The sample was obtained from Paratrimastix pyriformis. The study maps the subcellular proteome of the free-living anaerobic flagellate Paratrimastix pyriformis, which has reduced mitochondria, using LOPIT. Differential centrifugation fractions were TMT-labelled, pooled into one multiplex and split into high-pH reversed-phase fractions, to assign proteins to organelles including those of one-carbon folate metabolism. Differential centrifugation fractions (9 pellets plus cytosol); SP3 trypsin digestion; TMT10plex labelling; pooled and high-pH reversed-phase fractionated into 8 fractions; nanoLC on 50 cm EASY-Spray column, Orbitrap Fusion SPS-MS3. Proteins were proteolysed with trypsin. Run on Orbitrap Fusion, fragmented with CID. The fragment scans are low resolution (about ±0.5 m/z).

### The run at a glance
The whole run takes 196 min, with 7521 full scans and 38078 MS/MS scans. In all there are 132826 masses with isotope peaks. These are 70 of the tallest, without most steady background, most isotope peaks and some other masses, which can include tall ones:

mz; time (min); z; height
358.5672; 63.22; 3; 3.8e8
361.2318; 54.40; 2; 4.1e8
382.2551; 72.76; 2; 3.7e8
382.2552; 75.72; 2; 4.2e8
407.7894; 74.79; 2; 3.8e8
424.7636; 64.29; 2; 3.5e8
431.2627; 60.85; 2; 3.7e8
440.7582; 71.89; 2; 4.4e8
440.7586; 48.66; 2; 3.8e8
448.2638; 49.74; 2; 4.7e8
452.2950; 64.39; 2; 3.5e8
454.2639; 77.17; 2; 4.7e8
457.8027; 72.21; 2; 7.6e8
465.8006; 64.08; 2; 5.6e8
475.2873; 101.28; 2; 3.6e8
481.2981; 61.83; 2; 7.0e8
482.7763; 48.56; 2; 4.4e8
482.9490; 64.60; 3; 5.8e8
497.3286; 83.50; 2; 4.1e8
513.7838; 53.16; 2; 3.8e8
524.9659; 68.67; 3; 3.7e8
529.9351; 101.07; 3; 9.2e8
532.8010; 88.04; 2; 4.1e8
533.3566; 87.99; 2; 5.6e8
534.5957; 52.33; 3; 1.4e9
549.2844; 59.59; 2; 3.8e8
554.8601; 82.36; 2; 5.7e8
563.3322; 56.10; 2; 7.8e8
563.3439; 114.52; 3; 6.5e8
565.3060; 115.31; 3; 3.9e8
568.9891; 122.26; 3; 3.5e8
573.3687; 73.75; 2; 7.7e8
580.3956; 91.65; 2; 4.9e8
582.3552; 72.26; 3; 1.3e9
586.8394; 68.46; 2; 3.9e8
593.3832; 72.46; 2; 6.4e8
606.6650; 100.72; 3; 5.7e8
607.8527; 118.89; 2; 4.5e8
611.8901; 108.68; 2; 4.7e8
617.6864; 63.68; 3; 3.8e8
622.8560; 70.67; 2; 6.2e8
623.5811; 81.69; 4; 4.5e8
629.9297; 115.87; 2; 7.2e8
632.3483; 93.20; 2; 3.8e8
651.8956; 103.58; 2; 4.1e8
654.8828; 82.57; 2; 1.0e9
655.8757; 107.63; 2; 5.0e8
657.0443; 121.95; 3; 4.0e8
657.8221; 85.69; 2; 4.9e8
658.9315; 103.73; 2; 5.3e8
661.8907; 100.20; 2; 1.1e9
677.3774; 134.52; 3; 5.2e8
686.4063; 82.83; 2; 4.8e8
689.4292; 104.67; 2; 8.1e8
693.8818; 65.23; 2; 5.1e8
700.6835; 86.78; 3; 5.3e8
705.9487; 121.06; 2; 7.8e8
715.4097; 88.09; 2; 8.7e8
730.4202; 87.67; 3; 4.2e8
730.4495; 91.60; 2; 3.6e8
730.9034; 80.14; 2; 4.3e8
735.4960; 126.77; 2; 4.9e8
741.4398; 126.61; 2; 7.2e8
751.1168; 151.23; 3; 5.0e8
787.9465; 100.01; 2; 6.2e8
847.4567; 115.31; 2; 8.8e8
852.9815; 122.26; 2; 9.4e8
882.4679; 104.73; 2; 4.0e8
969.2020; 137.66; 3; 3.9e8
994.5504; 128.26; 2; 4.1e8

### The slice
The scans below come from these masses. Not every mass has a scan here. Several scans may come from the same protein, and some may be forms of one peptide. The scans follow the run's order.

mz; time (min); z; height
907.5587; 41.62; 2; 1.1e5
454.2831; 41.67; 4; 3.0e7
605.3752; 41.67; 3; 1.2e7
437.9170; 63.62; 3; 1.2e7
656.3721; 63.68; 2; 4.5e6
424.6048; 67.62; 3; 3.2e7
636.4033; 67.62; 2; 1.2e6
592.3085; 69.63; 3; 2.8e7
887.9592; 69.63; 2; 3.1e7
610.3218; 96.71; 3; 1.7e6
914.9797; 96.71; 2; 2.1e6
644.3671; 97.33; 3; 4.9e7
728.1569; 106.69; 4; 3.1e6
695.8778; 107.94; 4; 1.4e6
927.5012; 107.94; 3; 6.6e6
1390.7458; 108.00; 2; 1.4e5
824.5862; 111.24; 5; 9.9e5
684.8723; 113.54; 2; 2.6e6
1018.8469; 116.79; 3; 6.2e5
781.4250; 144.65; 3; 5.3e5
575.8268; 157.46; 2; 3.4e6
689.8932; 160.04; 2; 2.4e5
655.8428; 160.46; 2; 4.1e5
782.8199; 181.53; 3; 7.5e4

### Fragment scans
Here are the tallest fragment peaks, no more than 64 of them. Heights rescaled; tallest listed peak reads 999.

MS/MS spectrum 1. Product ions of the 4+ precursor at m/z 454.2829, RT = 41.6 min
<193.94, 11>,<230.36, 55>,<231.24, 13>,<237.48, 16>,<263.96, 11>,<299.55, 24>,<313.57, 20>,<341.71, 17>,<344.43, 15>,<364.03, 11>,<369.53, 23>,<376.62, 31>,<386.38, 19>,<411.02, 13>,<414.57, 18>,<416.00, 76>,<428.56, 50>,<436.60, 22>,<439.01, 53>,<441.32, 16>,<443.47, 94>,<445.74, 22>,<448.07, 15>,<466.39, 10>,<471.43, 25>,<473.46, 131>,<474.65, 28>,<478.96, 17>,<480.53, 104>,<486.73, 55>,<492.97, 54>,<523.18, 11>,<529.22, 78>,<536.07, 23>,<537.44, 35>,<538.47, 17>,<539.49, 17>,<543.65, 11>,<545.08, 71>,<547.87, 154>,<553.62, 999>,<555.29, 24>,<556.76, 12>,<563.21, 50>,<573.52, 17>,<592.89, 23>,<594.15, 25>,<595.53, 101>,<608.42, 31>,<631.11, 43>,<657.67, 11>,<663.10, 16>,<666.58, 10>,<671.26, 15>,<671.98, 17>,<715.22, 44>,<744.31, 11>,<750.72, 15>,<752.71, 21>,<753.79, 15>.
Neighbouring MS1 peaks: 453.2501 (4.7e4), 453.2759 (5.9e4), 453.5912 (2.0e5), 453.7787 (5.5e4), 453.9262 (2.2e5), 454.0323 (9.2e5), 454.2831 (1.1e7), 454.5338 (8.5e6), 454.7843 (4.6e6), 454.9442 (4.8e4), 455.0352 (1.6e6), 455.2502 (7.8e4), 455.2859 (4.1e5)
Best hit: [TMT6plex]-RPAATEEK[TMT6plex]PK[TMT6plex] (confidence 99%)
Protein: Centromere/microtubule-binding protein cbf5 (PAPYR_3224, A0ABQ8UN45)
Fragment annotation: 473.46 [y2], 474.65 [y2 iso1], 480.53 [y4^2 or b9^3], 492.97 [b7^2], 545.08 [y5^2], 595.53 [y6^2], 608.42 [b4-17], 631.11 [y7^2], 715.22 [y9^2]

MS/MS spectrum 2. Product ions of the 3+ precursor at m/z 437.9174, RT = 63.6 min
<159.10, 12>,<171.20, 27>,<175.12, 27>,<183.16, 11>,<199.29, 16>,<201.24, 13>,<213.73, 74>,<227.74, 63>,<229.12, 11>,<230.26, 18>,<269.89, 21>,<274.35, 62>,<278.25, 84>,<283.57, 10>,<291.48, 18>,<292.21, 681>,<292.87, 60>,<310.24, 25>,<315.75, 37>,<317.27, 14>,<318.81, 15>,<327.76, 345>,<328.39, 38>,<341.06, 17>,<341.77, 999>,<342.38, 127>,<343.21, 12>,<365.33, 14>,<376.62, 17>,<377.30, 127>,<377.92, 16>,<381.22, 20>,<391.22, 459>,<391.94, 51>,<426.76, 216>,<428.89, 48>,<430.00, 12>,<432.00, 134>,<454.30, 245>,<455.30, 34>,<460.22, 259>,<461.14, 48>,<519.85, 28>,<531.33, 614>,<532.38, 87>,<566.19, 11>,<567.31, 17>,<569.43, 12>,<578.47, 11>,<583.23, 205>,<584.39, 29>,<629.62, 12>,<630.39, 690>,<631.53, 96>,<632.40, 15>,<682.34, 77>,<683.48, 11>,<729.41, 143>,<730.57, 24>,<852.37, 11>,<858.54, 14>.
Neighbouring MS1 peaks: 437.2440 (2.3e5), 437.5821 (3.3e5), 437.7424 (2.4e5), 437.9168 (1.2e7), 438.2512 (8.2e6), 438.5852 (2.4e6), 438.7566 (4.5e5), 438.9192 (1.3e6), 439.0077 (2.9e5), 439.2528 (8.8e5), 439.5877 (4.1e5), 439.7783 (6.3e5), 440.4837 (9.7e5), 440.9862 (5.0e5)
Best hit: [TMT6plex]-SHEVVAWVR (confidence 99%)
Protein: Centromere/microtubule-binding protein cbf5 (PAPYR_3224, A0ABQ8UN45)
Fragment annotation: 175.12 [y1], 227.74 [b2^2], 292.21 [b3^2], 315.75 [y5^2], 341.77 [b4^2], 391.22 [b5^2], 426.76 [b6^2], 432.00 [parent-18^3], 454.30 [b2], 455.30 [b2 iso1], 460.22 [y3], 461.14 [y3 iso1], 519.85 [b7^2], 531.33 [y4], 532.38 [y4 iso1], 583.23 [b3], 584.39 [b3 iso1], 630.39 [y5], 631.53 [y5 iso1], 682.34 [b4], 683.48 [b4 iso1], 729.41 [y6], 730.57 [y6 iso1]

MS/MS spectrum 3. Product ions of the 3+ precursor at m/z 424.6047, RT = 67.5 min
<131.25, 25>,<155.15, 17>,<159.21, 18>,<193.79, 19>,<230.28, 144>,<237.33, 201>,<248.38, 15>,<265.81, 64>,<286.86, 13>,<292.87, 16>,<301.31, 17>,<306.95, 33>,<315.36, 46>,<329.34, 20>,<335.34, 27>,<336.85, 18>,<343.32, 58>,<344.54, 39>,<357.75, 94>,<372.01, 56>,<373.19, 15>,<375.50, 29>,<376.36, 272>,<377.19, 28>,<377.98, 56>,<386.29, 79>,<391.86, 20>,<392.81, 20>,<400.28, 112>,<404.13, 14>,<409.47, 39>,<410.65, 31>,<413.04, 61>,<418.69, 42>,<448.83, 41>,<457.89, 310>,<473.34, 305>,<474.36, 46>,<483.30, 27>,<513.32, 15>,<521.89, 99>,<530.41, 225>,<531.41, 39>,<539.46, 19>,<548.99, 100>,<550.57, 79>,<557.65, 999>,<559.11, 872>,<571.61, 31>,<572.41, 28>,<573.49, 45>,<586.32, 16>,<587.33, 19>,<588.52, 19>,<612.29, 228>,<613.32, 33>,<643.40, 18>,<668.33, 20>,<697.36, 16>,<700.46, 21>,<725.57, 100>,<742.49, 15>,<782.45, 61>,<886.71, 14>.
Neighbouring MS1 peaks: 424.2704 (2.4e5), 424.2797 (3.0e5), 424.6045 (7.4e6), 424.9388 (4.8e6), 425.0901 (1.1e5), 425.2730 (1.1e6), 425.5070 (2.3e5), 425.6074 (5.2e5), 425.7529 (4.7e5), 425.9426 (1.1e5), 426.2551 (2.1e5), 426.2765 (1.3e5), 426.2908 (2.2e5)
Best hit: [TMT6plex]-RWGLGPK[TMT6plex] (confidence 99%)
Protein: Centromere/microtubule-binding protein cbf5 (PAPYR_3224, A0ABQ8UN45)
Fragment annotation: 237.33 [y2^2], 265.81 [y3^2], 315.36 [b3^2], 372.01 [b4^2], 376.36 [y1], 377.19 [y1 iso1], 386.29 [b1], 400.28 [b5^2], 448.83 [b6^2], 473.34 [y2], 474.36 [y2 iso1], 530.41 [y3], 531.41 [y3 iso1], 612.29 [b3-17], 613.32 [b3-17 iso1], 700.46 [y5]

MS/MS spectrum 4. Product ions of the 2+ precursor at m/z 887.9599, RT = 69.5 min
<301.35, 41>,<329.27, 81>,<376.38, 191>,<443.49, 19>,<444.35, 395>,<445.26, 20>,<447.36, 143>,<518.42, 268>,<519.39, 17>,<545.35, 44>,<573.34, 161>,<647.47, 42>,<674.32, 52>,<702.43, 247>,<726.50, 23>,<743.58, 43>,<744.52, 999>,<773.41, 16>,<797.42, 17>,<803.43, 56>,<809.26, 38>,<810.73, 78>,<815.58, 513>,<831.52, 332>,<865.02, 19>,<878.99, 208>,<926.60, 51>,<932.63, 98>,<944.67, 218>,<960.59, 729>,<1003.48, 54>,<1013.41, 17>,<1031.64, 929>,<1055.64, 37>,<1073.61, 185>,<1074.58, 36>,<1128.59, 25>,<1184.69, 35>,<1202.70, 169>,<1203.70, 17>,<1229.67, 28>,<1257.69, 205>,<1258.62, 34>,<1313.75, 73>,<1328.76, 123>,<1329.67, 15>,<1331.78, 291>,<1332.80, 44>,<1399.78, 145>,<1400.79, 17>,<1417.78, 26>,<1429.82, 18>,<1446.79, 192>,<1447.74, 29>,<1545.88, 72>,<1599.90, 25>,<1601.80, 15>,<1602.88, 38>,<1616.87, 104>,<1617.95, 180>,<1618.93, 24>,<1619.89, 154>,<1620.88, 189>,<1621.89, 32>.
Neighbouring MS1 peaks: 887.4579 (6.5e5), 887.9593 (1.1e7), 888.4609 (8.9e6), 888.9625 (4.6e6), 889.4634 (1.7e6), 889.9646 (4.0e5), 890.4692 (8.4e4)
Best hit: [TMT6plex]-VDEEEEAPEAAK[TMT6plex] (confidence 99%)
Protein: Centromere/microtubule-binding protein cbf5 (PAPYR_3224, A0ABQ8UN45)
Fragment annotation: 301.35 [a1], 329.27 [b1], 376.38 [y1], 444.35 [b2], 445.26 [b2 iso1], 447.36 [y2], 518.42 [y3], 519.39 [y3 iso1], 545.35 [a3], 573.34 [b3], 647.47 [y4], 674.32 [a4], 702.43 [b4], 726.50 [y5-18], 744.52 [y5], 803.43 [a5], 815.58 [y6], 831.52 [b5], 878.99 [parent-18^2], 926.60 [y7-18], 932.63 [a6], 944.67 [y7], 960.59 [b6], 1003.48 [a7], 1031.64 [b7], 1055.64 [y8-18], 1073.61 [y8], 1074.58 [y8 iso1], 1128.59 [b8], 1184.69 [y9-18], 1202.70 [y9], 1203.70 [y9 iso1], 1229.67 [a9], 1257.69 [b9], 1258.62 [b9 iso1], 1313.75 [y10-18], 1328.76 [b10], 1329.67 [b10 iso1], 1331.78 [y10], 1332.80 [y10 iso1], 1399.78 [b11], 1400.79 [b11 iso1], 1446.79 [y11], 1447.74 [y11 iso1]

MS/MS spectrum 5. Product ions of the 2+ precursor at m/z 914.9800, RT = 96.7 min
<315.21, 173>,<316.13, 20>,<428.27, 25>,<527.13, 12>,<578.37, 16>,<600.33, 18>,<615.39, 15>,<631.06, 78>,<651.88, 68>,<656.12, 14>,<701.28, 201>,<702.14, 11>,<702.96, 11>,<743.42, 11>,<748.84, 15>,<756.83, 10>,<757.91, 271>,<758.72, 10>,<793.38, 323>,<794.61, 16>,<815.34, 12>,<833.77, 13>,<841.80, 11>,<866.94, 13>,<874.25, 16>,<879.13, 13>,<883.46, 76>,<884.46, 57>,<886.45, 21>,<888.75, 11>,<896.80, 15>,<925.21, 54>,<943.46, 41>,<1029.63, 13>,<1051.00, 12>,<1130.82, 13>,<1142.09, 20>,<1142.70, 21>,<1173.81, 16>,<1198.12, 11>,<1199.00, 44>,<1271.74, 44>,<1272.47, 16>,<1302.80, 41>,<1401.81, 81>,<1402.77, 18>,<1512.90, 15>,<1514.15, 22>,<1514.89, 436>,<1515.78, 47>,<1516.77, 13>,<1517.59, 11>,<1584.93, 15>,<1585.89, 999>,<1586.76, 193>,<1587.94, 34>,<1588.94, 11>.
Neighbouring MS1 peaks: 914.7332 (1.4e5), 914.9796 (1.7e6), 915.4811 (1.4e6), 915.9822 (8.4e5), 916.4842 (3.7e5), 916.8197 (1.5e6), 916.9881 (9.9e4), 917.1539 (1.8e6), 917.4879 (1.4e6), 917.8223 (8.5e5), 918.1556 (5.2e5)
Best hit: [TMT6plex]-SVAQQAETEEVIAPQ (confidence 99%)
Protein: Centromere/microtubule-binding protein cbf5 (PAPYR_3224, A0ABQ8UN45)
Fragment annotation: 315.21 [y3], 428.27 [y4], 886.45 [y8], 943.46 [b7], 1302.80 [b10], 1401.81 [b11], 1402.77 [b11 iso1], 1514.89 [b12], 1515.78 [b12 iso1], 1585.89 [b13], 1586.76 [b13 iso1]

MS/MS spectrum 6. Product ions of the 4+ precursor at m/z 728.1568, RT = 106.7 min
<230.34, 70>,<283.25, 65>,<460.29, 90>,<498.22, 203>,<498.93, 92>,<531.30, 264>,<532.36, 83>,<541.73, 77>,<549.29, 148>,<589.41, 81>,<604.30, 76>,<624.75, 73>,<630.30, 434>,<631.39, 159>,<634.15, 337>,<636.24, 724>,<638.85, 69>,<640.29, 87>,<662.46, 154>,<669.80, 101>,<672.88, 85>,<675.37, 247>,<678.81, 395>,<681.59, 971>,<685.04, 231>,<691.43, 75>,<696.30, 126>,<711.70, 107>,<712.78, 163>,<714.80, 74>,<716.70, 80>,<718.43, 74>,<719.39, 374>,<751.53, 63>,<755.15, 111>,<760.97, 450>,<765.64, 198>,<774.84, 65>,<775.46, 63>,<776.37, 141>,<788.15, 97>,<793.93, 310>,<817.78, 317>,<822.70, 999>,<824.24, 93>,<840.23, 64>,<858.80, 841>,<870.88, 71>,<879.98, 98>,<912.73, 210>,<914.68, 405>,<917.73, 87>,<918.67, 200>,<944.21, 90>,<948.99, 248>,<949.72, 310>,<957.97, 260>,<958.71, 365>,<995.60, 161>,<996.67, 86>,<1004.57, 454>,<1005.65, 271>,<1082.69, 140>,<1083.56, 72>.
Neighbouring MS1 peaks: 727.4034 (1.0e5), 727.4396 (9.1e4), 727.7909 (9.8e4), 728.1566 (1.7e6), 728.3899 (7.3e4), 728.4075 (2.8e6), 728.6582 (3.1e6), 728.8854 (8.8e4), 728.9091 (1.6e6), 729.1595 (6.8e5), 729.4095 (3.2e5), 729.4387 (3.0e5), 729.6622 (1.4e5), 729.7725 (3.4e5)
Compared with scan 2, the neutral mass is about 1597.87 Da heavier. Recurring here: scan 2's y3, y4 and y5.
Best hit: [TMT6plex]-YGVINLDK[TMT6plex]PANPSSHEVVAWVR (confidence 99%)
Protein: Centromere/microtubule-binding protein cbf5 (PAPYR_3224, A0ABQ8UN45)
Fragment annotation: 460.29 [y3], 531.30 [y4], 532.36 [y4 iso1], 541.73 [y9^2], 549.29 [b3], 624.75 [y11-18^2], 630.30 [y5], 631.39 [y5 iso1], 634.15 [y11^2], 636.24 [y15^3], 662.46 [b4], 681.59 [b8^2], 685.04 [b15^3], 760.97 [b17^3], 765.64 [b10^2], 774.84 [y14^2], 776.37 [b5], 793.93 [b18^3], 817.78 [b19^3], 822.70 [b11^2], 870.88 [b12^2], 912.73 [b21^3], 914.68 [b13^2], 948.99 [b14-18^2], 957.97 [b14^2], 995.60 [y8], 996.67 [y8 iso1], 1004.57 [b7], 1005.65 [b7 iso1], 1082.69 [y9], 1083.56 [y9 iso1]

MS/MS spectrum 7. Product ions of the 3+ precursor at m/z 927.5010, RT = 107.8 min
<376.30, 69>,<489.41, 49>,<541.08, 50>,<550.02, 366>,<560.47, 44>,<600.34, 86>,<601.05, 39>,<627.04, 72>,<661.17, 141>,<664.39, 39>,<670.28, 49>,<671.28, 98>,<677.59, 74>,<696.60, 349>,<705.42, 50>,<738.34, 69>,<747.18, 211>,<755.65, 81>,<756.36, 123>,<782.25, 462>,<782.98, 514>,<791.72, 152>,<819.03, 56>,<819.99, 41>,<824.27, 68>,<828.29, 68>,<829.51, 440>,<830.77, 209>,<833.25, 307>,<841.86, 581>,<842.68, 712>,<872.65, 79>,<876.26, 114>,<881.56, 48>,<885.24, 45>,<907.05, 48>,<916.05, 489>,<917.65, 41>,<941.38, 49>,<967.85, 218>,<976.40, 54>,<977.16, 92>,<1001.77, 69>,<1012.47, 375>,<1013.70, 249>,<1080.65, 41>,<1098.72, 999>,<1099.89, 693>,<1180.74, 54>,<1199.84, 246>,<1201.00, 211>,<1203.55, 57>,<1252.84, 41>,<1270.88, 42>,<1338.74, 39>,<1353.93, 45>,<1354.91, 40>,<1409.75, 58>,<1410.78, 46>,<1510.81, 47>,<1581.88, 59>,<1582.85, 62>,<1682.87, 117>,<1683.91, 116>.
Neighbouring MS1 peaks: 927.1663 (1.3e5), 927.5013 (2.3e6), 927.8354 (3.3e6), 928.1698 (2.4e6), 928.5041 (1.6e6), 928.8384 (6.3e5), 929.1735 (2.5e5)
Best hit: [TMT6plex]-GYVDYNAPAGTATATPATPATALK[TMT6plex] (confidence 99%)
Protein: Centromere/microtubule-binding protein cbf5 (PAPYR_3224, A0ABQ8UN45)
Fragment annotation: 376.30 [y1], 489.41 [y2], 550.02 [y9^2], 560.47 [y3], 600.34 [y10^2], 664.39 [b4], 677.59 [y12-18^2], 696.60 [b12-18^2], 705.42 [b12^2], 747.18 [b13-18^2], 756.36 [b13^2], 782.25 [b14-18^2], 791.72 [b14^2], 829.51 [y6], 833.25 [b15-18^2], 841.86 [b15^2], 876.26 [y17-18^2], 881.56 [b16-18^2], 885.24 [y17^2], 941.38 [b6], 976.40 [b18^2], 1001.77 [y8], 1012.47 [b7], 1080.65 [y9-18], 1098.72 [y9], 1099.89 [y9 iso1], 1180.74 [b9], 1199.84 [y10], 1201.00 [y10 iso1], 1252.84 [y11-18], 1270.88 [y11], 1338.74 [b11], 1409.75 [b12], 1410.78 [b12 iso1], 1510.81 [b13], 1581.88 [b14], 1682.87 [b15], 1683.91 [b15 iso1]

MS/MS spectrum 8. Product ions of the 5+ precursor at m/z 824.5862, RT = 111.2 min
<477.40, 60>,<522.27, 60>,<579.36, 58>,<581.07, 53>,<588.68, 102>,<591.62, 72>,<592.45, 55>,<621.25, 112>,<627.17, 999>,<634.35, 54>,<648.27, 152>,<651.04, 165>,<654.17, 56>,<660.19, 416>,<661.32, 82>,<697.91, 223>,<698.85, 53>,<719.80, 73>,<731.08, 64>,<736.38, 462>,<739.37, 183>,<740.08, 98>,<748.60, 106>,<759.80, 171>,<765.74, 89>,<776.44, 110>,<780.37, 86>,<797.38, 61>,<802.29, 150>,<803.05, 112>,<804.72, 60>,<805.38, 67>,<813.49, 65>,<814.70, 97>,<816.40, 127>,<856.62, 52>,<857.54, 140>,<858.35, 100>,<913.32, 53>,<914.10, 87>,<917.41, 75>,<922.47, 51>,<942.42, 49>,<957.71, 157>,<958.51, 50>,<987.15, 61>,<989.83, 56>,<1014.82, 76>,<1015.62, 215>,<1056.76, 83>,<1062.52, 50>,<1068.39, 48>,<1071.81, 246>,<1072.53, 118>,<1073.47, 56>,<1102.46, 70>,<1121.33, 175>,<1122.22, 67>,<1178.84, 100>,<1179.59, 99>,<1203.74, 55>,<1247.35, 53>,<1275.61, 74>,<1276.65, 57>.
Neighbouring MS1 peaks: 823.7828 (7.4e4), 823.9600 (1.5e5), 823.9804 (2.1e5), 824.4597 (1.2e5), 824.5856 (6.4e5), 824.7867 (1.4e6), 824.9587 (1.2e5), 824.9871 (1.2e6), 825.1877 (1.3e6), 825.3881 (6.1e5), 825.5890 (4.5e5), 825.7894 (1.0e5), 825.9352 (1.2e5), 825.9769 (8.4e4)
Best hit: [TMT6plex]-SGAQNEHDNLVTMHDVLDAQYLYDNEHEEAYLR (confidence 99%)
Protein: Centromere/microtubule-binding protein cbf5 (PAPYR_3224, A0ABQ8UN45)
Fragment annotation: 477.40 [b7^2], 522.27 [y4], 627.17 [b15^3], 634.35 [y5-17], 648.27 [b10^2], 660.19 [b16^3], 697.91 [b11^2 or b17^3], 736.38 [b18^3], 748.60 [b12^2], 759.80 [b19^3], 776.44 [y12^2], 780.37 [y6], 816.40 [b6], 917.41 [y7], 957.71 [y15^2], 1068.39 [b8], 1071.81 [y17^2], 1121.33 [y18^2], 1178.84 [y19^2], 1247.35 [y20^2], 1275.61 [y10], 1276.65 [y10 iso1]

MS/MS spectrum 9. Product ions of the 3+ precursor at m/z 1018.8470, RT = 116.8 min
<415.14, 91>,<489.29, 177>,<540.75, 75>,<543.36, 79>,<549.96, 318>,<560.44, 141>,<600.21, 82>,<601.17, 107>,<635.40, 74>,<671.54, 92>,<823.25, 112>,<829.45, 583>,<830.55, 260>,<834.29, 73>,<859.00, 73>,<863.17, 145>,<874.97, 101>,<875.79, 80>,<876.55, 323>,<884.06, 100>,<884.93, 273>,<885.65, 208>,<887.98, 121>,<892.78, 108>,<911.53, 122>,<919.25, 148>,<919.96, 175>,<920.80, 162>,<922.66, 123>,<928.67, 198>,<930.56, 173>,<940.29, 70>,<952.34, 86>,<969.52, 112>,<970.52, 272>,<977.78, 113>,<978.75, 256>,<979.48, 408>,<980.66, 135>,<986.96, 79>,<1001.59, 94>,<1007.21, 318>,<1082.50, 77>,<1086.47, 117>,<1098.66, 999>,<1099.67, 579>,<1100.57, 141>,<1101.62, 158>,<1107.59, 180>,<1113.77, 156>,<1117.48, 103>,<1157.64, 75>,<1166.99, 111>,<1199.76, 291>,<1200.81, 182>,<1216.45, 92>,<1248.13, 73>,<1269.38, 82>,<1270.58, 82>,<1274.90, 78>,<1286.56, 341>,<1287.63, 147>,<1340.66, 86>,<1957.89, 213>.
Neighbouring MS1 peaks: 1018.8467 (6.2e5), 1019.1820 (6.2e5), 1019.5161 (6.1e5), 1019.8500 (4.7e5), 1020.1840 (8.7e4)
Compared with scan 7, the neutral mass is about 274.04 Da heavier. The peaks in common include scan 7's y2, y3, y6, y8, y9, y9^2, y10 and y17^2. Shifted by that mass, divided by the ion's charge: that scan's b7 to 1286.56 (b11 here), b14^2 to 928.67 (b18^2 here), b15^2 to 978.75 (b19^2 here), b18^2 to 1113.77 (b22^2 here).
Best hit: EWTSGYVDYNAPAGTATATPATPATALK[TMT6plex] (confidence 90%)
Protein: Centromere/microtubule-binding protein cbf5 (PAPYR_3224, A0ABQ8UN45)
Fragment annotation: 489.29 [y2], 549.96 [y9^2], 560.44 [y3], 823.25 [b7], 829.45 [y6], 830.55 [y6 iso1], 884.06 [b17-18^2], 884.93 [y17^2], 892.78 [b17^2], 911.53 [y18-18^2], 928.67 [b18^2], 930.56 [y7], 977.78 [y19^2], 978.75 [b19^2], 1001.59 [y8], 1098.66 [y9], 1099.67 [y9 iso1], 1101.62 [b9], 1107.59 [y21-18^2], 1113.77 [b22^2], 1199.76 [y10], 1200.81 [y10 iso1], 1269.38 [b11-17], 1286.56 [b11], 1287.63 [b11 iso1]

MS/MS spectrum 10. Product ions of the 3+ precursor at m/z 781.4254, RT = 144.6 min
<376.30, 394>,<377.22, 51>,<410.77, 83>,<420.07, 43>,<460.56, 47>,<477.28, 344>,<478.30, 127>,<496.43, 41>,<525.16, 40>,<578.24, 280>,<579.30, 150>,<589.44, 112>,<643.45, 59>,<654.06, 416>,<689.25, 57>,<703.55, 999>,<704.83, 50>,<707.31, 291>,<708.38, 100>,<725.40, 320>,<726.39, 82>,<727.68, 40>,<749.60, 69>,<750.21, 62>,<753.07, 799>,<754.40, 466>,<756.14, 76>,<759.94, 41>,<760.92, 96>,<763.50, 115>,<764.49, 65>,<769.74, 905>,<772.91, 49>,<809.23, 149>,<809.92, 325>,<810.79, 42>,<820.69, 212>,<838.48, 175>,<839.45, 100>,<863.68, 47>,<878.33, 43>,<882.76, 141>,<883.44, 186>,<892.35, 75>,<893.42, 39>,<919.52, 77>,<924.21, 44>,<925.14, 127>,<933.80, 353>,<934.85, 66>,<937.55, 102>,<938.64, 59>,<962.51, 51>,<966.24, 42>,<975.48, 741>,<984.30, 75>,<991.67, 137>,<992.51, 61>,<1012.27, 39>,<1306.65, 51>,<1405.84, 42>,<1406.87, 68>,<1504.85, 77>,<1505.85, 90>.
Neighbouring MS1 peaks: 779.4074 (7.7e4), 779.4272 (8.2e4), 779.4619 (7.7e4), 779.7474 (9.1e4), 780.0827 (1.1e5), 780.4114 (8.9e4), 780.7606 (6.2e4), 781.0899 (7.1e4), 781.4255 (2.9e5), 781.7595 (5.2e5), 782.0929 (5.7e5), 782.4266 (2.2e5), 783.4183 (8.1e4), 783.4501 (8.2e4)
Best hit: [TMT6plex]-FESGIEVGEEVVLM[Oxidation]TTK[TMT6plex] (confidence 99%)
Protein: Centromere/microtubule-binding protein cbf5 (PAPYR_3224, A0ABQ8UN45)
Fragment annotation: 376.30 [y1], 477.28 [y2], 578.24 [y3], 589.44 [b9^2], 654.06 [b10^2], 703.55 [b11^2], 707.31 [y4-18], 725.40 [y4], 726.39 [y4 iso1], 753.07 [b12^2], 763.50 [b5], 764.49 [b5 iso1], 809.92 [b13^2], 838.48 [y5], 839.45 [y5 iso1], 883.44 [b14^2], 892.35 [b6], 893.42 [b6 iso1], 933.80 [b15^2], 937.55 [y6], 938.64 [y6 iso1], 991.67 [b7], 992.51 [b7 iso1], 1306.65 [b10], 1405.84 [b11], 1504.85 [b12], 1505.85 [b12 iso1]

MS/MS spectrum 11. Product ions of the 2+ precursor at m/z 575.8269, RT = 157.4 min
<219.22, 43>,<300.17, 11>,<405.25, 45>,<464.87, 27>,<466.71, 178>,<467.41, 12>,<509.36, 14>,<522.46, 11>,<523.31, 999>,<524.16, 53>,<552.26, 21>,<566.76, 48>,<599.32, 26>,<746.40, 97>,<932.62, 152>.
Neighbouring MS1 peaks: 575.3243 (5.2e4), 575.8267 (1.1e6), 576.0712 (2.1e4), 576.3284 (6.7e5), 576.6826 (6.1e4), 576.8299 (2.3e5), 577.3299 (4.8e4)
Best hit: [TMT6plex]-NLAAFWIS (confidence 90%)
Protein: Centromere/microtubule-binding protein cbf5 (PAPYR_3224, A0ABQ8UN45)
Fragment annotation: 219.22 [y2], 405.25 [y3], 552.26 [y4], 566.76 [parent-18^2], 599.32 [b4], 746.40 [b5], 932.62 [b6]

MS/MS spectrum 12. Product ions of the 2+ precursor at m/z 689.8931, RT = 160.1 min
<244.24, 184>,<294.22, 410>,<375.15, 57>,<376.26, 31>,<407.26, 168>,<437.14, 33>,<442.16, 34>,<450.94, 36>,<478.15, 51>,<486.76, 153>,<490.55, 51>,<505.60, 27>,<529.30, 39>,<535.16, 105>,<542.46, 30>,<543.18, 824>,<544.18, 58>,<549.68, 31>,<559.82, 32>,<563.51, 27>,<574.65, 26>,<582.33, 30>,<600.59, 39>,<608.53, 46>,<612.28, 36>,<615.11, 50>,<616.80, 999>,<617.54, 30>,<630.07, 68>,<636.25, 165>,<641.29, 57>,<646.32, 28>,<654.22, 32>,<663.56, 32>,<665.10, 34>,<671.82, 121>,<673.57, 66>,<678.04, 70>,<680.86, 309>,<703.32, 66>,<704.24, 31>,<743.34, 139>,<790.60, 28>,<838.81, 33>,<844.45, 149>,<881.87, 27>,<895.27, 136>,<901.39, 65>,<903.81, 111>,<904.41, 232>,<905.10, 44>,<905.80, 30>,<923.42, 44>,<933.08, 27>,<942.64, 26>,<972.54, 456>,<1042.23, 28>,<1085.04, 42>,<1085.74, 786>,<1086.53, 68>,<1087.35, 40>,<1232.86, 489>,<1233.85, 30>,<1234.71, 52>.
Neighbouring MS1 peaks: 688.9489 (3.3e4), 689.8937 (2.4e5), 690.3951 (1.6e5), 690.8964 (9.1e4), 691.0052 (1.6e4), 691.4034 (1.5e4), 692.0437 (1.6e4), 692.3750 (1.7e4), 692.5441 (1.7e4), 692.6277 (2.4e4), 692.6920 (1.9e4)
Best hit: [TMT6plex]-GLETLTGALFQ (confidence 99%)
Protein: Centromere/microtubule-binding protein cbf5 (PAPYR_3224, A0ABQ8UN45)
Fragment annotation: 294.22 [y2], 407.26 [y3], 478.15 [y4], 529.30 [b3], 535.16 [y5], 612.28 [b4-18], 636.25 [y6], 680.86 [parent-18^2], 743.34 [b5], 844.45 [b6], 901.39 [b7], 972.54 [b8], 1085.74 [b9], 1232.86 [b10], 1233.85 [b10 iso1]

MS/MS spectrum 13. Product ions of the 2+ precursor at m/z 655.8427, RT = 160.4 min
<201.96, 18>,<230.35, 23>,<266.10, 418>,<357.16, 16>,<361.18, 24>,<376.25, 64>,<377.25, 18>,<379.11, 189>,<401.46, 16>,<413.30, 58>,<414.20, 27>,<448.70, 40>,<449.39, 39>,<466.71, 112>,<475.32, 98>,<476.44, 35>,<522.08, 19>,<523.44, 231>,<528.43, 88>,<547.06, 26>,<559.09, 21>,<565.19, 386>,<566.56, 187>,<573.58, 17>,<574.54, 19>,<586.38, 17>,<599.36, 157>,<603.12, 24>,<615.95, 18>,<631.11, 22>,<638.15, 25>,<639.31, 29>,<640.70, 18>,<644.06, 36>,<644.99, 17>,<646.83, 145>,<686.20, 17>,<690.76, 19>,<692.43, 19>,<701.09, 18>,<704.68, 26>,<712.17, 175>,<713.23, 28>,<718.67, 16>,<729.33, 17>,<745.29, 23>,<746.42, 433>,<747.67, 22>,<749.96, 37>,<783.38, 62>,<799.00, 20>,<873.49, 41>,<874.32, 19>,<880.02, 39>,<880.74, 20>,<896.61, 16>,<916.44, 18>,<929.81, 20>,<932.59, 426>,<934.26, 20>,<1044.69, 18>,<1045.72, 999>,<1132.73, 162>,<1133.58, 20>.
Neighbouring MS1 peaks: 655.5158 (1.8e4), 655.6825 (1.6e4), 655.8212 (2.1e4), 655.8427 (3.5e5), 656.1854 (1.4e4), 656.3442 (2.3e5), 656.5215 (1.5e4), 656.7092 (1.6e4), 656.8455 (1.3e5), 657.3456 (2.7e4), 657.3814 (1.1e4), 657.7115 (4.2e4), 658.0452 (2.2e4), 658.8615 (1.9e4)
Compared with scan 11, this peptide measures about 160.03 Da heavier. Recurring here: scan 11's b4, b5 and b6. Shifted by that mass: that scan's y2 to 379.11 (y3 here), y3 to 565.19 (y4 here), y4 to 712.17 (y5 here).
Best hit: [TMT6plex]-NLAAFWISC[Carbamidomethyl] (confidence 99%)
Protein: Centromere/microtubule-binding protein cbf5 (PAPYR_3224, A0ABQ8UN45)
Fragment annotation: 266.10 [y2], 361.18 [y3-18], 379.11 [y3], 528.43 [b3], 565.19 [y4], 599.36 [b4], 646.83 [parent-18^2], 712.17 [y5], 713.23 [y5 iso1], 746.42 [b5], 783.38 [y6], 932.59 [b6], 1045.72 [b7], 1132.73 [b8], 1133.58 [b8 iso1]

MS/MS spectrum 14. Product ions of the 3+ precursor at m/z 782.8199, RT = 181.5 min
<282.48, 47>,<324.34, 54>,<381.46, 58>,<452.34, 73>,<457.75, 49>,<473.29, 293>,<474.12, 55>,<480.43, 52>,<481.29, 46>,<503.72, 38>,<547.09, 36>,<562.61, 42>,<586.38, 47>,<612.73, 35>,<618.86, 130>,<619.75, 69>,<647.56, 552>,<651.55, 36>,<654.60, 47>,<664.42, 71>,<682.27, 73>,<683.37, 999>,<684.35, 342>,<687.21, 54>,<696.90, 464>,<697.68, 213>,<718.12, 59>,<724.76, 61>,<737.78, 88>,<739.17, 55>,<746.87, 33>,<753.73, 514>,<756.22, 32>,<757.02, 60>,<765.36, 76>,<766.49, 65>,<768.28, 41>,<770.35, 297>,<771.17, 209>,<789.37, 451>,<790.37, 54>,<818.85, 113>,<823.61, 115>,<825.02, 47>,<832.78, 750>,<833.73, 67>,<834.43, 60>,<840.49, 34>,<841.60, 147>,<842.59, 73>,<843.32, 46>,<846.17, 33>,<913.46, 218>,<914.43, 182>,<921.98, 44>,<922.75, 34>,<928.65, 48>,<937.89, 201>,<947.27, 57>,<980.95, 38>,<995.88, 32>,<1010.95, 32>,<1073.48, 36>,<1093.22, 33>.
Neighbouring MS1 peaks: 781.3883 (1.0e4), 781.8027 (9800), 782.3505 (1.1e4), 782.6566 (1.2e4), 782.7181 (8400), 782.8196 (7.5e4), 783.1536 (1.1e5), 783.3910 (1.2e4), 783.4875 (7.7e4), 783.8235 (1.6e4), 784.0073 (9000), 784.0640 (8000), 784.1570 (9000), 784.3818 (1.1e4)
Best hit: [TMT6plex]-EEQLLAPLLGVLASPLPK[TMT6plex] (confidence 99%)
Protein: Lysine-specific histone demethylase 1A (PAPYR_10287, A0ABQ8U6A8)
Fragment annotation: 473.29 [y2], 474.12 [y2 iso1], 586.38 [y3], 618.86 [b9^2], 647.56 [b10^2], 683.37 [y4], 684.35 [y4 iso1], 696.90 [b11^2], 753.73 [b12^2], 770.35 [y5], 789.37 [b13^2], 823.61 [b14-18^2 or y6-18], 832.78 [b14^2], 841.60 [y6], 913.46 [b6], 937.89 [b16^2]

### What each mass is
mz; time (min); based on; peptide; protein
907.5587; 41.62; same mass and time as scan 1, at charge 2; [TMT6plex]-RPAATEEK[TMT6plex]PK[TMT6plex]; Centromere/microtubule-binding protein cbf5 (A0ABQ8UN45)
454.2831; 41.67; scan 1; [TMT6plex]-RPAATEEK[TMT6plex]PK[TMT6plex]; Centromere/microtubule-binding protein cbf5 (A0ABQ8UN45)
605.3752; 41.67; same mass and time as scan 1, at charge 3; [TMT6plex]-RPAATEEK[TMT6plex]PK[TMT6plex]; Centromere/microtubule-binding protein cbf5 (A0ABQ8UN45)
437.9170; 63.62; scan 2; [TMT6plex]-SHEVVAWVR; Centromere/microtubule-binding protein cbf5 (A0ABQ8UN45)
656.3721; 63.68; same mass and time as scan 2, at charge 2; [TMT6plex]-SHEVVAWVR; Centromere/microtubule-binding protein cbf5 (A0ABQ8UN45)
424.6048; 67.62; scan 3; [TMT6plex]-RWGLGPK[TMT6plex]; Centromere/microtubule-binding protein cbf5 (A0ABQ8UN45)
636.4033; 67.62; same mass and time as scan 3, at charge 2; [TMT6plex]-RWGLGPK[TMT6plex]; Centromere/microtubule-binding protein cbf5 (A0ABQ8UN45)
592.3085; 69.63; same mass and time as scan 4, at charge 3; [TMT6plex]-VDEEEEAPEAAK[TMT6plex]; Centromere/microtubule-binding protein cbf5 (A0ABQ8UN45)
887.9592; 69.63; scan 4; [TMT6plex]-VDEEEEAPEAAK[TMT6plex]; Centromere/microtubule-binding protein cbf5 (A0ABQ8UN45)
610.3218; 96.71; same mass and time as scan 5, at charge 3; [TMT6plex]-SVAQQAETEEVIAPQ; Centromere/microtubule-binding protein cbf5 (A0ABQ8UN45)
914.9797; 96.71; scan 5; [TMT6plex]-SVAQQAETEEVIAPQ; Centromere/microtubule-binding protein cbf5 (A0ABQ8UN45)
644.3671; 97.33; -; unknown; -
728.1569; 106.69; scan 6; [TMT6plex]-YGVINLDK[TMT6plex]PANPSSHEVVAWVR; Centromere/microtubule-binding protein cbf5 (A0ABQ8UN45)
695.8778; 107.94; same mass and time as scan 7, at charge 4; [TMT6plex]-GYVDYNAPAGTATATPATPATALK[TMT6plex]; Centromere/microtubule-binding protein cbf5 (A0ABQ8UN45)
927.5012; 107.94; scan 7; [TMT6plex]-GYVDYNAPAGTATATPATPATALK[TMT6plex]; Centromere/microtubule-binding protein cbf5 (A0ABQ8UN45)
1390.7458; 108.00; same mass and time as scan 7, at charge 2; [TMT6plex]-GYVDYNAPAGTATATPATPATALK[TMT6plex]; Centromere/microtubule-binding protein cbf5 (A0ABQ8UN45)
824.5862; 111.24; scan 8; [TMT6plex]-SGAQNEHDNLVTMHDVLDAQYLYDNEHEEAYLR; Centromere/microtubule-binding protein cbf5 (A0ABQ8UN45)
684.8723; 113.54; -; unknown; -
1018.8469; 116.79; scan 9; EWTSGYVDYNAPAGTATATPATPATALK[TMT6plex]; Centromere/microtubule-binding protein cbf5 (A0ABQ8UN45)
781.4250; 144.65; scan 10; [TMT6plex]-FESGIEVGEEVVLM[Oxidation]TTK[TMT6plex]; Centromere/microtubule-binding protein cbf5 (A0ABQ8UN45)
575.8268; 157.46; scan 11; [TMT6plex]-NLAAFWIS; Centromere/microtubule-binding protein cbf5 (A0ABQ8UN45)
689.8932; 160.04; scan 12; [TMT6plex]-GLETLTGALFQ; Centromere/microtubule-binding protein cbf5 (A0ABQ8UN45)
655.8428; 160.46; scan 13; [TMT6plex]-NLAAFWISC[Carbamidomethyl]; Centromere/microtubule-binding protein cbf5 (A0ABQ8UN45)
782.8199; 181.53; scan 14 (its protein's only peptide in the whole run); [TMT6plex]-EEQLLAPLLGVLASPLPK[TMT6plex]; Lysine-specific histone demethylase 1A (A0ABQ8U6A8) (rests on one peptide)

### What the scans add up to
- Scans 1, 2, 3, 4, 5, 6, 7, 8, 9, 10, 11, 12 and 13: 13 peptides of Centromere/microtubule-binding protein cbf5 (PAPYR_3224, A0ABQ8UN45). These scans cover residues 5-19, 67-88, 150-160, 190-198, 229-261, 301-317, 357-363, 389-416, 419-428 and 434-445 of its 849 residues.